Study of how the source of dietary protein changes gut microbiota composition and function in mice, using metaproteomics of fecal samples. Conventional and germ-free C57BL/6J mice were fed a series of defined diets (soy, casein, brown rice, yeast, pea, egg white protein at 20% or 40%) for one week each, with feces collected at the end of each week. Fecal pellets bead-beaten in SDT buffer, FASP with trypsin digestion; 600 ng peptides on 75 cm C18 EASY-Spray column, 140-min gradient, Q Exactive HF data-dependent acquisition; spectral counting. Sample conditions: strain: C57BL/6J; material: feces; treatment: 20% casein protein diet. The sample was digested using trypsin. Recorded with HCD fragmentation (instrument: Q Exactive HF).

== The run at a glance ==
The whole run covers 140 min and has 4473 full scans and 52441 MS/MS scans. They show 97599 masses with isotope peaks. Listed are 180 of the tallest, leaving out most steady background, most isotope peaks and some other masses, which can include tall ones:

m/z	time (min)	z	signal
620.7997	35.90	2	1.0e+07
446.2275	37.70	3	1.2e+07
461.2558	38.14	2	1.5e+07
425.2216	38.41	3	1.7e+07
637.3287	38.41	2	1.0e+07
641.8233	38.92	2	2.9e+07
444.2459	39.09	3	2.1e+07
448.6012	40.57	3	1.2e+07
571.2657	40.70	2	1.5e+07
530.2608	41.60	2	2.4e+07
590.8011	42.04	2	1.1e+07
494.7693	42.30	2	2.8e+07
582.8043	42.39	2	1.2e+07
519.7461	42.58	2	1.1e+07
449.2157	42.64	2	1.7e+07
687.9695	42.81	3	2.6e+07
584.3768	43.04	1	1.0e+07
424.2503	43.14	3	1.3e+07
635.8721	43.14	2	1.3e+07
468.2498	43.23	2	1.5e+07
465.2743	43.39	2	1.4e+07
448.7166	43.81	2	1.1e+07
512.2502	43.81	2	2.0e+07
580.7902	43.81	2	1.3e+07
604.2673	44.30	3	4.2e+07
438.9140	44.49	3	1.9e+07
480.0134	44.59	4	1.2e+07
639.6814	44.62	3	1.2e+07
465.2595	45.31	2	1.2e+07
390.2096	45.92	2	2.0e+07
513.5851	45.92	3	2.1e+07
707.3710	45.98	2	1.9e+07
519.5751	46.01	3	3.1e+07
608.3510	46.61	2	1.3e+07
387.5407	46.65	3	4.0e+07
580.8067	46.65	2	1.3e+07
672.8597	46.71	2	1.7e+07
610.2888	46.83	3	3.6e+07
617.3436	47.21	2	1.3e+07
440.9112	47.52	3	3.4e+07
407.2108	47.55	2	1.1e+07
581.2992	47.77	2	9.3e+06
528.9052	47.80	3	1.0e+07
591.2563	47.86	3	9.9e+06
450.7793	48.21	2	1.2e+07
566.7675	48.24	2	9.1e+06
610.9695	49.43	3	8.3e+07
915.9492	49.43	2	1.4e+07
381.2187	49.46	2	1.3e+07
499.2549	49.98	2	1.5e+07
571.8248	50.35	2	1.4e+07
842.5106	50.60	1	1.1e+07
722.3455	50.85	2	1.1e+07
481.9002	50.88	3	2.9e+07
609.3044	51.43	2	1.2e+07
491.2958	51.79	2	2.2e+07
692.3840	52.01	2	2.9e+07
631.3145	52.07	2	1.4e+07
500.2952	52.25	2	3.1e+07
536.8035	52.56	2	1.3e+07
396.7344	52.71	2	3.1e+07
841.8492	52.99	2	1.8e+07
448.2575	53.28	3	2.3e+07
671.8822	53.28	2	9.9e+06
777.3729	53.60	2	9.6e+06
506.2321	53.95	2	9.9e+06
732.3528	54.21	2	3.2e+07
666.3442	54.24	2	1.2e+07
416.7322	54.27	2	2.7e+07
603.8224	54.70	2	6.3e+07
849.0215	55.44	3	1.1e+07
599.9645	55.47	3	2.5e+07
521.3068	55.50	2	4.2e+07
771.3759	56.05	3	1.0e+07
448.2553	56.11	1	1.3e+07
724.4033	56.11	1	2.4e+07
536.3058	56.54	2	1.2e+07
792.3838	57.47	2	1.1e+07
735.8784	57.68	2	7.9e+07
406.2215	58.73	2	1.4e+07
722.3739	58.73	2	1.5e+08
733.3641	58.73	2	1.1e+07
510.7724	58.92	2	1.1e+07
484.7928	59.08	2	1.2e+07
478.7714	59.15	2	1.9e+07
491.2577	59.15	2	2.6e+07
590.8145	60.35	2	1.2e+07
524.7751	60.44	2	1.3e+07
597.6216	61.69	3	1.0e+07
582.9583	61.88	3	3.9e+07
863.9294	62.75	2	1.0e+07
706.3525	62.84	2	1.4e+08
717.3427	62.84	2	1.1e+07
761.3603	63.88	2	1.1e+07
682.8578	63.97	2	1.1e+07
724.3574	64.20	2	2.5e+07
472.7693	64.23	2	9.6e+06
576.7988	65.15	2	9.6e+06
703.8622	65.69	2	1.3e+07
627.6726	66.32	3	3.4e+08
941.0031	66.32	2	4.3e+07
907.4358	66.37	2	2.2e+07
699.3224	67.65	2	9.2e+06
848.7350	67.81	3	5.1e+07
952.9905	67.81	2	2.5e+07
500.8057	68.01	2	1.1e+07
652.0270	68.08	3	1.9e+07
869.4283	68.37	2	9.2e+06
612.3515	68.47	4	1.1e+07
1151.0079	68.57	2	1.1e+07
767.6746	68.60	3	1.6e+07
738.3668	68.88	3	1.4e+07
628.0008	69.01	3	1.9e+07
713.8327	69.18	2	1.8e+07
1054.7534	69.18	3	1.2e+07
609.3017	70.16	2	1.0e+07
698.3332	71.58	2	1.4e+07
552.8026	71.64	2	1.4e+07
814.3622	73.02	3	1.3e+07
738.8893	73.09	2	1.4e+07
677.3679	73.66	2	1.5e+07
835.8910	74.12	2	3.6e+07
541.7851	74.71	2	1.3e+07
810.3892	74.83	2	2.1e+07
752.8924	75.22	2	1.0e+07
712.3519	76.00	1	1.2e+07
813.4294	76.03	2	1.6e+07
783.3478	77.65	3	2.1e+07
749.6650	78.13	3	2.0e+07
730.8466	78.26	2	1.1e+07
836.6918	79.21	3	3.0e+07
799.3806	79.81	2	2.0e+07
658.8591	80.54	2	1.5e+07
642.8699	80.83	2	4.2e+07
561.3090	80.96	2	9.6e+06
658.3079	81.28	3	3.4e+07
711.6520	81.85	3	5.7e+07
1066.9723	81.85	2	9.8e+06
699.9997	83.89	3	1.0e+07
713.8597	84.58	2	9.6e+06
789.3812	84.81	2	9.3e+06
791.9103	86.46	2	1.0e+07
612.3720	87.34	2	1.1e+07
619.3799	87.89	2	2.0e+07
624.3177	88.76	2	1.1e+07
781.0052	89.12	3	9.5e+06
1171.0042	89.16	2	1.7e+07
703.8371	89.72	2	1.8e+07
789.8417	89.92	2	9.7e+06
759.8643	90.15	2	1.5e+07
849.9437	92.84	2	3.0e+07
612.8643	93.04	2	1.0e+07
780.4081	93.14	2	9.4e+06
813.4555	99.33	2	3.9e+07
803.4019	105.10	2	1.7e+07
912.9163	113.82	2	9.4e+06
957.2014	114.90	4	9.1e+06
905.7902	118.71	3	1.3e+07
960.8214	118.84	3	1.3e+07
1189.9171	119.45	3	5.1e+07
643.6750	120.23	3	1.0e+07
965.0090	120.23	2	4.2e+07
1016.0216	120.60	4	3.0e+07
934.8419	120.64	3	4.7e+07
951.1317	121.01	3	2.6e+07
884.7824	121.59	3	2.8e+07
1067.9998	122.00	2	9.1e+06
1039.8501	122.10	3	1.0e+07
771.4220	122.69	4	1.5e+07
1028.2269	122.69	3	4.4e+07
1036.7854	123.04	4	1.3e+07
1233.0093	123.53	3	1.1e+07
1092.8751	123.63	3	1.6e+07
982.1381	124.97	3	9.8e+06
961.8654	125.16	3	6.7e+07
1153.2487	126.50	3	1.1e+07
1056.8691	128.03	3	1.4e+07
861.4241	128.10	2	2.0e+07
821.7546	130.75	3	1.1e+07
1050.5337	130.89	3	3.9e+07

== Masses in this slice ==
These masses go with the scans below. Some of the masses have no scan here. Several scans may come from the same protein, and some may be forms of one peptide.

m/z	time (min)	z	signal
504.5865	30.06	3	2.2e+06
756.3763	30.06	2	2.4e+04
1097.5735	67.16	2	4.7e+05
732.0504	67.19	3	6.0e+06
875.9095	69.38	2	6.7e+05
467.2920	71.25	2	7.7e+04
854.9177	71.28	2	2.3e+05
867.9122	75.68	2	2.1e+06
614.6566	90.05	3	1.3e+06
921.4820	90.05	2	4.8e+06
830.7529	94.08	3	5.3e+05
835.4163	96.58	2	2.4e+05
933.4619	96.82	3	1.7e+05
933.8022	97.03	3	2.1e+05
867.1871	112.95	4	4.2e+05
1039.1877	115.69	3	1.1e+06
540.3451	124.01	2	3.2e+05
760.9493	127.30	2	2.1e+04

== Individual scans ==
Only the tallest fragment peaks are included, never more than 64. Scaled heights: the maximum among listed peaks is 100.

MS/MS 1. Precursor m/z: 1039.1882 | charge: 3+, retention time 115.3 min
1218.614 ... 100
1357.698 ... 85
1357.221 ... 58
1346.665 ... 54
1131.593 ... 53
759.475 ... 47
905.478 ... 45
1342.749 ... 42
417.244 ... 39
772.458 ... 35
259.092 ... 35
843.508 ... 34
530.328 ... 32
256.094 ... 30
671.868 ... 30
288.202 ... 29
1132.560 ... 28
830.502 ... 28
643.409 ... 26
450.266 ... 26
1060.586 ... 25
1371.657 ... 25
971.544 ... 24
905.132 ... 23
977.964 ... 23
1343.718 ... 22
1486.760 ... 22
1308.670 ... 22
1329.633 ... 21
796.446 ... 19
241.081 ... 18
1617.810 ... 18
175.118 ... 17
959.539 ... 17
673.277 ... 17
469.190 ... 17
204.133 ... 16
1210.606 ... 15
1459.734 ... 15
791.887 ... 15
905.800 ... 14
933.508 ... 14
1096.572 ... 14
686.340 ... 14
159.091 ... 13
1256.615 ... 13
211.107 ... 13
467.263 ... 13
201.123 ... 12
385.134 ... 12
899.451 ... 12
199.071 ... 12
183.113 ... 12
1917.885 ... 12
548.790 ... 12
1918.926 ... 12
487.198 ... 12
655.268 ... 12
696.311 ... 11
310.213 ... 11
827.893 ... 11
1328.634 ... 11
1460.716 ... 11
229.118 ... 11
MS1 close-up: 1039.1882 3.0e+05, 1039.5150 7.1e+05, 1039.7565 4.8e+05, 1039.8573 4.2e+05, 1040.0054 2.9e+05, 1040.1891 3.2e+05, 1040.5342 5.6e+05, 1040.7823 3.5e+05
What it could be:
  GSEEPPVFLEIHYMGSPNATEAPLVFVGK (high, 90%)
Marked peaks:
- y2, 204.133
- b3-H2O, 256.094
- b4-H2O, 385.134
- y4, 450.266
- y13++, 671.868
- b7, 696.311
- y7, 759.475
- y8, 830.502
- y9, 959.539
- y10, 1060.586
- y22++, 1210.606
- y24++, 1308.670
- y13, 1342.749
- y25++, 1357.221
- y15, 1486.760
- y16, 1617.810

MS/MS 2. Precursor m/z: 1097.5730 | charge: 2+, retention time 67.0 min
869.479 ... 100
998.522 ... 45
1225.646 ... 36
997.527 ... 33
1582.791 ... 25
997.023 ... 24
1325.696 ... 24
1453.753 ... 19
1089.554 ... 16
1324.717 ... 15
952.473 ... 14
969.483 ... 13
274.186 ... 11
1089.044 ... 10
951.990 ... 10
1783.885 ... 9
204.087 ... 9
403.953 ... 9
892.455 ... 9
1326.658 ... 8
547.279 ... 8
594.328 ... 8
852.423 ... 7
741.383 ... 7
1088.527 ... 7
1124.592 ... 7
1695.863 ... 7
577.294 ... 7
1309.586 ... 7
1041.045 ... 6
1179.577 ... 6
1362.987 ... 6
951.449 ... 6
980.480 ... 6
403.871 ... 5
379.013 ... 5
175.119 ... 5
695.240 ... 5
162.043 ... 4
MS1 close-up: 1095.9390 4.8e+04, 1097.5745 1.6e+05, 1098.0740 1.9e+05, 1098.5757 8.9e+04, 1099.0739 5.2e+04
What it could be:
  NSPLSIEEVQVEPPKSGEVR (very high, 99%)
Marked peaks:
- y1, 175.119
- y2, 274.186
- y5, 547.279
- b6-H2O, 594.328
- b7, 741.383
- y8, 869.479
- b9, 969.483
- y18++, 997.023
- y18++ iso1, 997.527
- y9, 998.522
- parent-NH3++, 1089.044
- parent-NH3++ iso1, 1089.554
- b11-NH3, 1179.577
- y11, 1225.646
- y12, 1324.717
- y13, 1453.753
- y14, 1582.791
- y15, 1695.863

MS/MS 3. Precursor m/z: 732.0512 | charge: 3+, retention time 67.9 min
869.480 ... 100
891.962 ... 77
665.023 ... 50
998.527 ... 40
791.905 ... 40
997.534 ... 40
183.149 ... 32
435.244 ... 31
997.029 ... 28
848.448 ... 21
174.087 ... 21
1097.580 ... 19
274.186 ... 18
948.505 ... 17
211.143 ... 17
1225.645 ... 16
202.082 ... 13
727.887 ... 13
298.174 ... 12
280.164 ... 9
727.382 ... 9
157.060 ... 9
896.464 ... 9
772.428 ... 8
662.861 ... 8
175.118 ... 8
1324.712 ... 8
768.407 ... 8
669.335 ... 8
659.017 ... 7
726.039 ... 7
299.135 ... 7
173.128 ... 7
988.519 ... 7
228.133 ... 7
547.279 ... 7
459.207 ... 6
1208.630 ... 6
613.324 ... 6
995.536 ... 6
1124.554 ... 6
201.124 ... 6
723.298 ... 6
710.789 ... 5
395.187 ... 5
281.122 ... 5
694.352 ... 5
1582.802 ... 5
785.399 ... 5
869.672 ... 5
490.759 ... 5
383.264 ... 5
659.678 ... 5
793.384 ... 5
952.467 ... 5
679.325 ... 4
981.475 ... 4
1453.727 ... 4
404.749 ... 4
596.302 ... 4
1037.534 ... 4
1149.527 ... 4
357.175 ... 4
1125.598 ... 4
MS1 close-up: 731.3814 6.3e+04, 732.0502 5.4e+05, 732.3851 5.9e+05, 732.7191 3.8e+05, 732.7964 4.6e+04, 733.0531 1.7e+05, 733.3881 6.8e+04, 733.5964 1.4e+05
Same neutral mass as scan 2, at another charge. Shared peaks include scan 2's y2, y5, y8, y9, y11, y12, y14 and y18++.
What it could be:
  NSPLSIEEVQVEPPKSGEVR (very high, 99%)
Marked peaks:
- internal-LS-CO, 173.128
- a2, 174.087
- y1, 175.118
- internal-PL-CO, 183.149
- internal-LS, 201.124
- b2, 202.082
- internal-PL, 211.143
- internal-VQ, 228.133
- y2, 274.186
- internal-SPL-H2O, 280.164
- b3-H2O, 281.122
- internal-SPL, 298.174
- b3, 299.135
- internal-EVQ, 357.175
- b4-NH3, 395.187
- y8++, 435.244
- internal-SIEE, 459.207
- y9-H2O++, 490.759
- y5, 547.279
- internal-PPKSGE, 596.302
- y11++, 613.324
- y12++, 662.861
- y18+++, 665.023
- parent-H2O+++, 726.039
- y13++, 727.382
- y13++ iso1, 727.887
- y7, 772.428
- y14++, 791.905
- y15++, 848.448
- y8, 869.480
- y16++, 891.962
- b17++, 896.464
- y17++, 948.505
- b9-NH3, 952.467
- y18-NH3++, 988.519
- y18++, 997.029
- y18++ iso1, 997.534
- y9, 998.527
- y10, 1097.580
- y11-NH3, 1208.630
- y11, 1225.645
- y12, 1324.712
- y14, 1582.802

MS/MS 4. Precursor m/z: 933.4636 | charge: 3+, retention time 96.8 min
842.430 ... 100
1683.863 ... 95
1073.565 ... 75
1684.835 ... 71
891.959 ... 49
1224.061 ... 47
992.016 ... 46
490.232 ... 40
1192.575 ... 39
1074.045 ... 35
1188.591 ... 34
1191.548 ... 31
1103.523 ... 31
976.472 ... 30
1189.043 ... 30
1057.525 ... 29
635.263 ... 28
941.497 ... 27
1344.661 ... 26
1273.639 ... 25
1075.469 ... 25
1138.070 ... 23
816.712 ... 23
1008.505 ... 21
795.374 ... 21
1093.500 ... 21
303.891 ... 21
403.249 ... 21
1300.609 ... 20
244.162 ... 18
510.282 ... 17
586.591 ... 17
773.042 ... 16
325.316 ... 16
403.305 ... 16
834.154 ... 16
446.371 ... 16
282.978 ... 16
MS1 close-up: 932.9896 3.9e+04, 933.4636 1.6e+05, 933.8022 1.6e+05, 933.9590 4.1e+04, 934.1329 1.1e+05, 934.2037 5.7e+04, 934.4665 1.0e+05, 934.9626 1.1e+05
What it could be:
  TSSFTEYTVVPEIAAVKIDDAAPMDK (high, 90%)
Marked peaks:
- y4, 490.232
- b6-H2O, 635.263
- y16++, 842.430
- y17++, 891.959
- y18++, 941.497
- y19++, 992.016
- y20++, 1073.565
- y10, 1103.523
- y21++, 1138.070
- y22++, 1188.591
- y12, 1273.639
- y13, 1344.661
- y16, 1683.863

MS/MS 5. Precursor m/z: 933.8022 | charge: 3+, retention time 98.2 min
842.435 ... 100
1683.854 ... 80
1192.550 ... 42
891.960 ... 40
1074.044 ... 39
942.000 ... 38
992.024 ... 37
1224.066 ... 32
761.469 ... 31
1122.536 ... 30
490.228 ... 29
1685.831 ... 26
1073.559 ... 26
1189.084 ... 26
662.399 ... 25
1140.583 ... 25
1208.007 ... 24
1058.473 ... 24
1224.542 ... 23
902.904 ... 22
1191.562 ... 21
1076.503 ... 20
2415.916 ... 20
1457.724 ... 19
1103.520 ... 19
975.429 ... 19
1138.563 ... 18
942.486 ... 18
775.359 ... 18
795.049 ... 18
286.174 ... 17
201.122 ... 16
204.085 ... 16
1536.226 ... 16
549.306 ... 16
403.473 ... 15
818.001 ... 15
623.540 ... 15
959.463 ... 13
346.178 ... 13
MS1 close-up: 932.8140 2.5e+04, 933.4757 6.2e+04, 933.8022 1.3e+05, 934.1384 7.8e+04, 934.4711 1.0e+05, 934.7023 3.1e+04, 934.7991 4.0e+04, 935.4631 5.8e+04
What it could be:
  TSSFTEYTVVPEIAAVKIDDAAPMDK at M+1 (high, 90%)
Marked peaks:
- y4, 490.228
- y16++, 842.435
- y17++, 891.960
- y9, 975.429
- y19++, 992.024
- y20++, 1073.559
- y10, 1103.520
- y16, 1683.854

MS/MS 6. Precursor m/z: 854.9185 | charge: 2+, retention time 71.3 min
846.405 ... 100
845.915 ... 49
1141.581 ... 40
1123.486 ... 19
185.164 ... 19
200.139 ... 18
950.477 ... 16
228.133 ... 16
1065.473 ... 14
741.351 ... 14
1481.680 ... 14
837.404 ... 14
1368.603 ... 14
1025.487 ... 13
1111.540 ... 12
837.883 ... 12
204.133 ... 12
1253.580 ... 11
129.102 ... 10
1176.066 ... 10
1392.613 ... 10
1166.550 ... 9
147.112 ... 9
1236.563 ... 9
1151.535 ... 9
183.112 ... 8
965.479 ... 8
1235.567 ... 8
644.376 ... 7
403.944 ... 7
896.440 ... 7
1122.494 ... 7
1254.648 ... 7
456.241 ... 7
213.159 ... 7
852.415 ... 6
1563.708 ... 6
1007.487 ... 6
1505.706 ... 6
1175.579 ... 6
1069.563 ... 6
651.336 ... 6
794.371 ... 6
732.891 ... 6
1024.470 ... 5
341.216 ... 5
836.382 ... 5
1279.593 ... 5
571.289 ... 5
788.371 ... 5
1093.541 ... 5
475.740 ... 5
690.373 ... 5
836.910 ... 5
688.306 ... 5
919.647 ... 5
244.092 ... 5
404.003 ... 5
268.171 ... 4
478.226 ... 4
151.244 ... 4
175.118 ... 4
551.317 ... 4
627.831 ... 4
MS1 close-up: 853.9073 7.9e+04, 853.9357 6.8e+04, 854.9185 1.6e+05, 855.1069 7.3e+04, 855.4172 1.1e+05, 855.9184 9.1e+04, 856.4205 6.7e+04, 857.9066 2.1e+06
What it could be:
  QVIDC[+57.0215]QLADVNNLGK plus a sodium ion in place of a proton (+21.982 Da), site not determined (high, 90%)
Marked peaks:
- y1-H2O, 129.102
- y1, 147.112
- internal-VI-CO, 185.164
- a2, 200.139
- y2, 204.133
- internal-VI, 213.159
- b2, 228.133
- b3, 341.216
- b4, 456.241
- y6, 644.376
- y13++, 741.351
- parent-H2O++, 845.915
- parent-NH3++, 846.405
- y8, 852.415
- y9, 965.479
- b9, 1065.473
- y10, 1093.541
- y11-H2O, 1235.567
- y11-NH3, 1236.563
- y11, 1253.580
- y12, 1368.603
- b12, 1392.613
- y13, 1481.680
- b13, 1505.706
- y14-NH3, 1563.708

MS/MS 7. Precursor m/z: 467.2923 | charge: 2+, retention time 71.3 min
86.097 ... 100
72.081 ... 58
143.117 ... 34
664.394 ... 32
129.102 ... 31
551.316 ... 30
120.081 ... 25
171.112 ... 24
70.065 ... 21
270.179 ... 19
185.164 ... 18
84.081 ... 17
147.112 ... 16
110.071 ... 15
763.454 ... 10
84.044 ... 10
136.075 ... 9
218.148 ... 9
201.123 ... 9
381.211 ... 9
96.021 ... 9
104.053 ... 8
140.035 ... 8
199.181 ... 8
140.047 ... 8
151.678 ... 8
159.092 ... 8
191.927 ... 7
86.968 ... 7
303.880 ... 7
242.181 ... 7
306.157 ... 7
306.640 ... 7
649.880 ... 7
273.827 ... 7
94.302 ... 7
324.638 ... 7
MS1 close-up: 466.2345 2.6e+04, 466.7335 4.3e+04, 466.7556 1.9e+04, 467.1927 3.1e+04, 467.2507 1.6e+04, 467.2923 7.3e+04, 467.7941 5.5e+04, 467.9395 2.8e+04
What it could be:
  GLVLGIYAK (high, 90%)
Marked peaks:
- imm(V), 72.081
- imm(K-NH3), 84.081
- imm(L/I), 86.097
- y1-H2O, 129.102
- imm(Y), 136.075
- a2, 143.117
- y1, 147.112
- b2, 171.112
- y2-NH3, 201.123
- y2, 218.148
- b3, 270.179
- y3, 381.211
- y5, 551.316
- y6, 664.394

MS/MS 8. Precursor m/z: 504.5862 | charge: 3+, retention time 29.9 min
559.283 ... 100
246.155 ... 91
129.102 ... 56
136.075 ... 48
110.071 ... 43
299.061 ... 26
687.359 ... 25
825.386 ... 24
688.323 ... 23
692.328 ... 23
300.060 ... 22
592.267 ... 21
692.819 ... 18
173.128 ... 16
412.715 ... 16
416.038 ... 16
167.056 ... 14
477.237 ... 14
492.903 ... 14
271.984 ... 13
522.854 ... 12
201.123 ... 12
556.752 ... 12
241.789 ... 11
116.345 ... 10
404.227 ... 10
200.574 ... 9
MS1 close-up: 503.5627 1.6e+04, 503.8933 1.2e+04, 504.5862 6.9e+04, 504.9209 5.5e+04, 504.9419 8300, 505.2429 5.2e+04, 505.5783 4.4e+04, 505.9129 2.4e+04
What it could be:
  KSIAATDHEPTDAR (very high, 99%)
Marked peaks:
- imm(H), 110.071
- internal-SI-CO, 173.128
- internal-SI, 201.123
- y2, 246.155
- b8++, 412.715
- b9++, 477.237
- y10++, 556.752
- y5, 559.283
- y11++, 592.267
- b7, 687.359
- y6, 688.323
- y13++, 692.328
- y7, 825.386

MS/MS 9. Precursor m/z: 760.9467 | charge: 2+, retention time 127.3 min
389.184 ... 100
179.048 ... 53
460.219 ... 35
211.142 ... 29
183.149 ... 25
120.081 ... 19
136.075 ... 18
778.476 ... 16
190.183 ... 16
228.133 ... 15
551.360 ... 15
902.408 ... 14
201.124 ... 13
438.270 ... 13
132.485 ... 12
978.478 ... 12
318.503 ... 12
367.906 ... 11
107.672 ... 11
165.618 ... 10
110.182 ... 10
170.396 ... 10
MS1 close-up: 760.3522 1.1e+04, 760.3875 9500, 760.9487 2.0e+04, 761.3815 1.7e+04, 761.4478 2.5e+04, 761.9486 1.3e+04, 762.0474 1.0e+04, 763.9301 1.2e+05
What it could be:
  LNLPINIIGLAPLC[+57.0215] (very high, 99%)
Marked peaks:
- y1, 179.048
- internal-LP-CO, 183.149
- internal-LP, 211.142
- b2, 228.133
- y3, 389.184
- b4, 438.270
- y4, 460.219
- b5, 551.360
- b7, 778.476

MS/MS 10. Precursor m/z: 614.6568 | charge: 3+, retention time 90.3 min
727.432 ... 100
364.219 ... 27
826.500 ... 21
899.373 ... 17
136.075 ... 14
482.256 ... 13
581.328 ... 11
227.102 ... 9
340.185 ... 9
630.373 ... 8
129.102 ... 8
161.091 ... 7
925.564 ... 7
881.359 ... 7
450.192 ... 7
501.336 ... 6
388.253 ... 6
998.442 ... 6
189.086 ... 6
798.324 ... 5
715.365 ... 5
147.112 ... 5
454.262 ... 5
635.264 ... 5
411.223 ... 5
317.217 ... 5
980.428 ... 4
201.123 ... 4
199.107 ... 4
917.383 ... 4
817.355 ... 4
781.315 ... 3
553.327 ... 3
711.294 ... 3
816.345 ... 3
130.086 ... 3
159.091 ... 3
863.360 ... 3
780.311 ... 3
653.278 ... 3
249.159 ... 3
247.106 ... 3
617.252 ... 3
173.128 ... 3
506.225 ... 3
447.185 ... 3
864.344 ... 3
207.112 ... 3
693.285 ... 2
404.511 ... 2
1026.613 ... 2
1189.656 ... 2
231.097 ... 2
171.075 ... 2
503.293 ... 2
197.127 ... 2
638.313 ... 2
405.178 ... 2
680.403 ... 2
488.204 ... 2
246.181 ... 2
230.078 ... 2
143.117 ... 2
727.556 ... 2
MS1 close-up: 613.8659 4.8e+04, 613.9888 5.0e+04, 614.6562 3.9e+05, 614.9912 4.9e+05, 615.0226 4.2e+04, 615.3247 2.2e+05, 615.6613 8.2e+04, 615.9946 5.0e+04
Relative to scan 4, the neutral mass is about 956.42 Da lighter. Moved by the same mass, divided by the ion's charge: that scan's y12 to 317.217 (y3 here), y16 to 727.432 (y7 here), y16++ to 364.219 (y7++ here).
What it could be:
  TSSFTEYTVVPEIAAVK (very high, 99%)
Marked peaks:
- y1-H2O, 129.102
- y1-NH3, 130.086
- imm(Y), 136.075
- y1, 147.112
- a2, 161.091
- b2-H2O, 171.075
- internal-TV-CO, 173.128
- b2, 189.086
- internal-VP, 197.127
- internal-PE-CO, 199.107
- internal-TV, 201.123
- internal-PE, 227.102
- internal-TE, 231.097
- y2, 246.181
- y3, 317.217
- internal-PEI, 340.185
- y7++, 364.219
- y4, 388.253
- b4-H2O, 405.178
- internal-PEIA, 411.223
- internal-PEIAA, 482.256
- y5, 501.336
- b5-H2O, 506.225
- internal-PEIAAV, 581.328
- y6, 630.373
- b6-H2O, 635.264
- b6, 653.278
- y7, 727.432
- b7-H2O, 798.324
- b7, 816.345
- y8, 826.500
- b8-H2O, 899.373
- b8, 917.383
- y9, 925.564
- b9-H2O, 998.442
- y10, 1026.613

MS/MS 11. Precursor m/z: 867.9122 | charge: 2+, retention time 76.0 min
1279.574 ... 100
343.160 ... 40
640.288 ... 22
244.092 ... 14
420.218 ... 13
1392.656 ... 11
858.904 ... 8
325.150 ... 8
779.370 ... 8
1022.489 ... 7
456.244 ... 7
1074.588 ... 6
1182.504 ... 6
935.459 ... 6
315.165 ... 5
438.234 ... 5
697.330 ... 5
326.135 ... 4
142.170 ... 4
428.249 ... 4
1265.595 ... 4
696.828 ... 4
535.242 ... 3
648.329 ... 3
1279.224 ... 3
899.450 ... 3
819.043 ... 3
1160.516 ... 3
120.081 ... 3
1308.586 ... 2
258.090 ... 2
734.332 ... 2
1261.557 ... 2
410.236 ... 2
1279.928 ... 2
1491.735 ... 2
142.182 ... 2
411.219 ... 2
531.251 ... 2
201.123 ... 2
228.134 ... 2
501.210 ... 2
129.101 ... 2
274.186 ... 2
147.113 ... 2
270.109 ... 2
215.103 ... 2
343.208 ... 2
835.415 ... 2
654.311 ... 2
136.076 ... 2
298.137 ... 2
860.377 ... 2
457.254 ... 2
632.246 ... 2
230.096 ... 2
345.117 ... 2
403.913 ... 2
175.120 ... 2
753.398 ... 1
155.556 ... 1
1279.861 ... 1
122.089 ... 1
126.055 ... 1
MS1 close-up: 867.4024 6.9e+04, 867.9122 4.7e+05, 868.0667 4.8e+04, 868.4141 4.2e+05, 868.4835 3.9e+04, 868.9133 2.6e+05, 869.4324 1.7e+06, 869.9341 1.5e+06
What it could be:
  QDVLPC[+57.0215]SGVMLDGTSR (very high, 99%)
Marked peaks:
- y1, 175.120
- internal-DV, 215.103
- internal-PC[+57.0215]-CO, 230.096
- b2, 244.092
- internal-PC[+57.0215], 258.090
- a3, 315.165
- b3-H2O, 325.150
- b3-NH3, 326.135
- b3, 343.160
- y4, 420.218
- a4, 428.249
- b4-H2O, 438.234
- b4, 456.244
- internal-PC[+57.0215]SGV, 501.210
- y5, 535.242
- y12++, 640.288
- y6, 648.329
- y13++, 696.828
- y13++ iso1, 697.330
- y7, 779.370
- parent-H2O++, 858.904
- y9, 935.459
- y10, 1022.489
- y12-H2O, 1261.557
- y12, 1279.574
- y13, 1392.656
- y14, 1491.735

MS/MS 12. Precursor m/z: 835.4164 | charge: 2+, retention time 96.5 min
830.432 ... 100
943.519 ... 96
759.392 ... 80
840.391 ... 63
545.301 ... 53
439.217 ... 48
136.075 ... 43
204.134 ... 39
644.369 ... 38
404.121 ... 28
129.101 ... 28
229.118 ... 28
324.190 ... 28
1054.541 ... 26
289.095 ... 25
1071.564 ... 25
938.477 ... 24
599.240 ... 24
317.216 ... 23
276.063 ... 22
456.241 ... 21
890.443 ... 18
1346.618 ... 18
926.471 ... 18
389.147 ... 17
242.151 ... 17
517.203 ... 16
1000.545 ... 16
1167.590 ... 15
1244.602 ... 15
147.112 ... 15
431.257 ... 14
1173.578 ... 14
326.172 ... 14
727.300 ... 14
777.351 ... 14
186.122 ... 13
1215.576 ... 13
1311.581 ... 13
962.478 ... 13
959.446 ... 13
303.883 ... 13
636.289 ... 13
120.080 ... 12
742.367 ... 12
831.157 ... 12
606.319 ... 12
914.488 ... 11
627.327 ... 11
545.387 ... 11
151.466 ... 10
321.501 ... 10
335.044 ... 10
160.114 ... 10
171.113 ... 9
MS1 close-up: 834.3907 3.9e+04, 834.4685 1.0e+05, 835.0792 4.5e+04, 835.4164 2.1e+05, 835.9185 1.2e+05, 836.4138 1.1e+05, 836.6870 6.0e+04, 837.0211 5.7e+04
Compared with scan 6, the neutral mass is about 39.00 Da lighter. The peaks in common include that scan's y1, y2 and y6.
What it could be:
  [-17.0265]-QVIDC[+57.0215]QLADVNNLGK (high, 85%)
  [-17.0265]-QVIDC[+57.0215]QLADVNNIGK (very low, 15%)
Mass alone cannot separate the I and L versions.
Marked peaks for the leading candidate:
- y1-H2O, 129.101
- y1, 147.112
- internal-LG, 171.113
- y2-H2O, 186.122
- y2, 204.134
- internal-ID, 229.118
- internal-QL, 242.151
- internal-DC[+57.0215], 276.063
- internal-C[+57.0215]Q, 289.095
- y3, 317.216
- b3, 324.190
- internal-IDC[+57.0215], 389.147
- internal-DC[+57.0215]Q, 404.121
- y4, 431.257
- b4, 439.217
- internal-IDC[+57.0215]Q, 517.203
- y5, 545.301
- b5, 599.240
- y6, 644.369
- b6, 727.300
- y7-NH3, 742.367
- y7, 759.392
- y8, 830.432
- b7, 840.391
- y9-NH3, 926.471
- y9, 943.519
- y10-NH3, 1054.541
- y10, 1071.564
- y12, 1346.618

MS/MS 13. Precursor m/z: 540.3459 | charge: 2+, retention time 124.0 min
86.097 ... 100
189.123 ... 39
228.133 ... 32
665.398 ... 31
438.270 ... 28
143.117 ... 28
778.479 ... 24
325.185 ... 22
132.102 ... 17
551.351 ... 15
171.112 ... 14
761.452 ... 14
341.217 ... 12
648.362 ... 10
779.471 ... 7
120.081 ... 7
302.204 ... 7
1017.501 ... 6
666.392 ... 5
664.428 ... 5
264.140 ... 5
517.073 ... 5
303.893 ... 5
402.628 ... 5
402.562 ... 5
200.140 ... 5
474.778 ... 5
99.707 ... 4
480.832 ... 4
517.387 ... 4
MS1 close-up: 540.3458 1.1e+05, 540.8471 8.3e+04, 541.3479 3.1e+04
Against scan 9, this peptide measures about 441.20 Da lighter. Shared peaks include scan 9's b2, b4, b5 and b7.
What it could be:
  LNLPINIIGL (very high, 99%)
Marked peaks:
- imm(L/I), 86.097
- y1, 132.102
- y2-H2O, 171.112
- y2, 189.123
- a2, 200.140
- b2, 228.133
- y3, 302.204
- internal-NLP, 325.185
- b3, 341.217
- b4, 438.270
- b5, 551.351
- b6-NH3, 648.362
- b6, 665.398
- b7-NH3, 761.452
- b7, 778.479

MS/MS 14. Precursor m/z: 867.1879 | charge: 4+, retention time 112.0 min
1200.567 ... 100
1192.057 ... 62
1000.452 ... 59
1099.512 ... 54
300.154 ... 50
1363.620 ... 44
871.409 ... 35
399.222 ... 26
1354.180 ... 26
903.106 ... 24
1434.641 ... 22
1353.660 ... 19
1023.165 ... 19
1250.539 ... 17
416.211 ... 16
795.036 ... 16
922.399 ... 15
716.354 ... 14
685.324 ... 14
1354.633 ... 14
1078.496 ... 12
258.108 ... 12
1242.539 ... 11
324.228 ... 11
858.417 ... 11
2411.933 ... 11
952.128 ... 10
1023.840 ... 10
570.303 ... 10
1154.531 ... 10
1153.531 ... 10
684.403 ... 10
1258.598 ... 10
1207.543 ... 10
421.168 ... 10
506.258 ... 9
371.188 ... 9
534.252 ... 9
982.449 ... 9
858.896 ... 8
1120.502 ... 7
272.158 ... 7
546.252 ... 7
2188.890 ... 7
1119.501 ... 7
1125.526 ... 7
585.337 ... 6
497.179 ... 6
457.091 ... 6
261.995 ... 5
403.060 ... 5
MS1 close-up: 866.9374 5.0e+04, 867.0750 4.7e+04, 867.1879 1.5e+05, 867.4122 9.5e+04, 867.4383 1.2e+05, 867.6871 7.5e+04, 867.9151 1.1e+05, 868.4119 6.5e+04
What it could be:
  GELVVNFPLIPGHEGAGIVESVGDGVC[+57.0215]SMKPGDK at M+1 (low, 60%)
Marked peaks:
- internal-EGA, 258.108
- a3, 272.158
- b3, 300.154
- internal-PLI, 324.228
- b4, 399.222
- y4, 416.211
- y24+++, 795.036
- y8, 922.399
- y10, 1078.496
- y24++, 1192.057
- y12, 1250.539
- y27++, 1353.660

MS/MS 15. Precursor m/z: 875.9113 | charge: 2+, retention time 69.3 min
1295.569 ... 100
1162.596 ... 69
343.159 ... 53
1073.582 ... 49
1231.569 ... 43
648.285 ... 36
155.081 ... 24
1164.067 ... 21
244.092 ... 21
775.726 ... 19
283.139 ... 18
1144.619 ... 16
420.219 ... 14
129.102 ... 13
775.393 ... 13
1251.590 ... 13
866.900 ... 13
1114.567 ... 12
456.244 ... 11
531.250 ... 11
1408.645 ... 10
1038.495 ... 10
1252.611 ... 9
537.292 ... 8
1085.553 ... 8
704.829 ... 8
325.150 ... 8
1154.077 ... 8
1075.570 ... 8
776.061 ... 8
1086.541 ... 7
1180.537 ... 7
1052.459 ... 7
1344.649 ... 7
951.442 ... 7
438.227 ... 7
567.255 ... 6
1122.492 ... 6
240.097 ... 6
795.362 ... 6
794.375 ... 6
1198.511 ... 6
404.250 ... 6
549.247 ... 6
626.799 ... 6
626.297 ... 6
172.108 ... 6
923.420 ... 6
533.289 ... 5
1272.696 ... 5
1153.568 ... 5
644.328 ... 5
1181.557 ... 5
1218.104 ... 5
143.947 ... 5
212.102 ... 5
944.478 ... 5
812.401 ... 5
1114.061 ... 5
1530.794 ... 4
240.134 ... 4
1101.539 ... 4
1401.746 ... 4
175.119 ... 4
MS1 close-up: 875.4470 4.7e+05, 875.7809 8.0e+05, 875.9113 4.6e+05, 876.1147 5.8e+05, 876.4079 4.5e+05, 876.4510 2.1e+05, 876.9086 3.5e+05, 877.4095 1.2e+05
Compared with scan 11, the neutral mass is about 16.00 Da heavier. Shared peaks include scan 11's b2, b3, b4, y1 and y4. Shifted by that mass, divided by the ion's charge: that scan's y7 to 795.362, y9 to 951.442, y10 to 1038.495, y12 to 1295.569, y12++ to 648.285.
What it could be:
  QDVLPC[+57.0215]SGVM[+15.9949]LDGTSR (very high, 99%)
Marked peaks:
- y1, 175.119
- b2, 244.092
- b3-H2O, 325.150
- b3, 343.159
- y4, 420.219
- b4-H2O, 438.227
- b4, 456.244
- y12++, 648.285
- y13++, 704.829
- y7, 795.362
- parent-H2O++, 866.900
- y9, 951.442
- y10, 1038.495
- y11, 1198.511
- y12-CH4SO, 1231.569
- y12, 1295.569
- y13-CH4SO, 1344.649
- y13, 1408.645

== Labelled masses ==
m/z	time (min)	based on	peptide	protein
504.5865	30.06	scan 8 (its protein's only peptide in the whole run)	KSIAATDHEPTDAR	ENPEP (rests on one peptide)
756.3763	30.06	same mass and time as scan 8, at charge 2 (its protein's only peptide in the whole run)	KSIAATDHEPTDAR	ENPEP (rests on one peptide)
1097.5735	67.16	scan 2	NSPLSIEEVQVEPPKSGEVR	Adh6a
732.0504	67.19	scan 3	NSPLSIEEVQVEPPKSGEVR	Adh6a
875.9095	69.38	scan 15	QDVLPC[+57.0215]SGVM[+15.9949]LDGTSR	Adh6a
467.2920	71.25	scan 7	GLVLGIYAK	Lap3
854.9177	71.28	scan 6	QVIDC[+57.0215]QLADVNNLGK and a sodium ion in place of a proton (+21.982 Da), position not fixed by the fragments	Lap3
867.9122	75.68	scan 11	QDVLPC[+57.0215]SGVMLDGTSR	Adh6a
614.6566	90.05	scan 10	TSSFTEYTVVPEIAAVK	Adh6a
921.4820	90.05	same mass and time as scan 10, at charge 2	TSSFTEYTVVPEIAAVK	Adh6a
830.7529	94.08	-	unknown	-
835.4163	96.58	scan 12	[-17.0265]-QVIDC[+57.0215]QLADVNNLGK	Lap3
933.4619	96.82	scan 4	TSSFTEYTVVPEIAAVKIDDAAPMDK	Adh6a
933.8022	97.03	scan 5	TSSFTEYTVVPEIAAVKIDDAAPMDK at M+1	Adh6a
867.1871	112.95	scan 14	GELVVNFPLIPGHEGAGIVESVGDGVC[+57.0215]SMKPGDK at M+1 (uncertain)	Adh6a, if the peptide is right
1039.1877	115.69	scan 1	GSEEPPVFLEIHYMGSPNATEAPLVFVGK	Lap3
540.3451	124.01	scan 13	LNLPINIIGL	Lap3
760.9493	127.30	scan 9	LNLPINIIGLAPLC[+57.0215]	Lap3

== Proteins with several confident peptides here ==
- Scans 1, 6, 7, 9, 12 and 13: 5 peptides of Cytosol aminopeptidase (Lap3, Q9CPY7, Mus musculus). These scans cover residues 35-43, 254-282, 322-335 and 441-455 of its 519 residues.
- Scans 2, 3, 4, 5, 10, 11 and 15: 4 peptides of Alcohol dehydrogenase 6A (class V) (Adh6a, E9Q5Z6, Mus musculus). These scans cover residues 19-38, 115-130 and 144-169 of its 375 residues. Scan 14 may belong here too.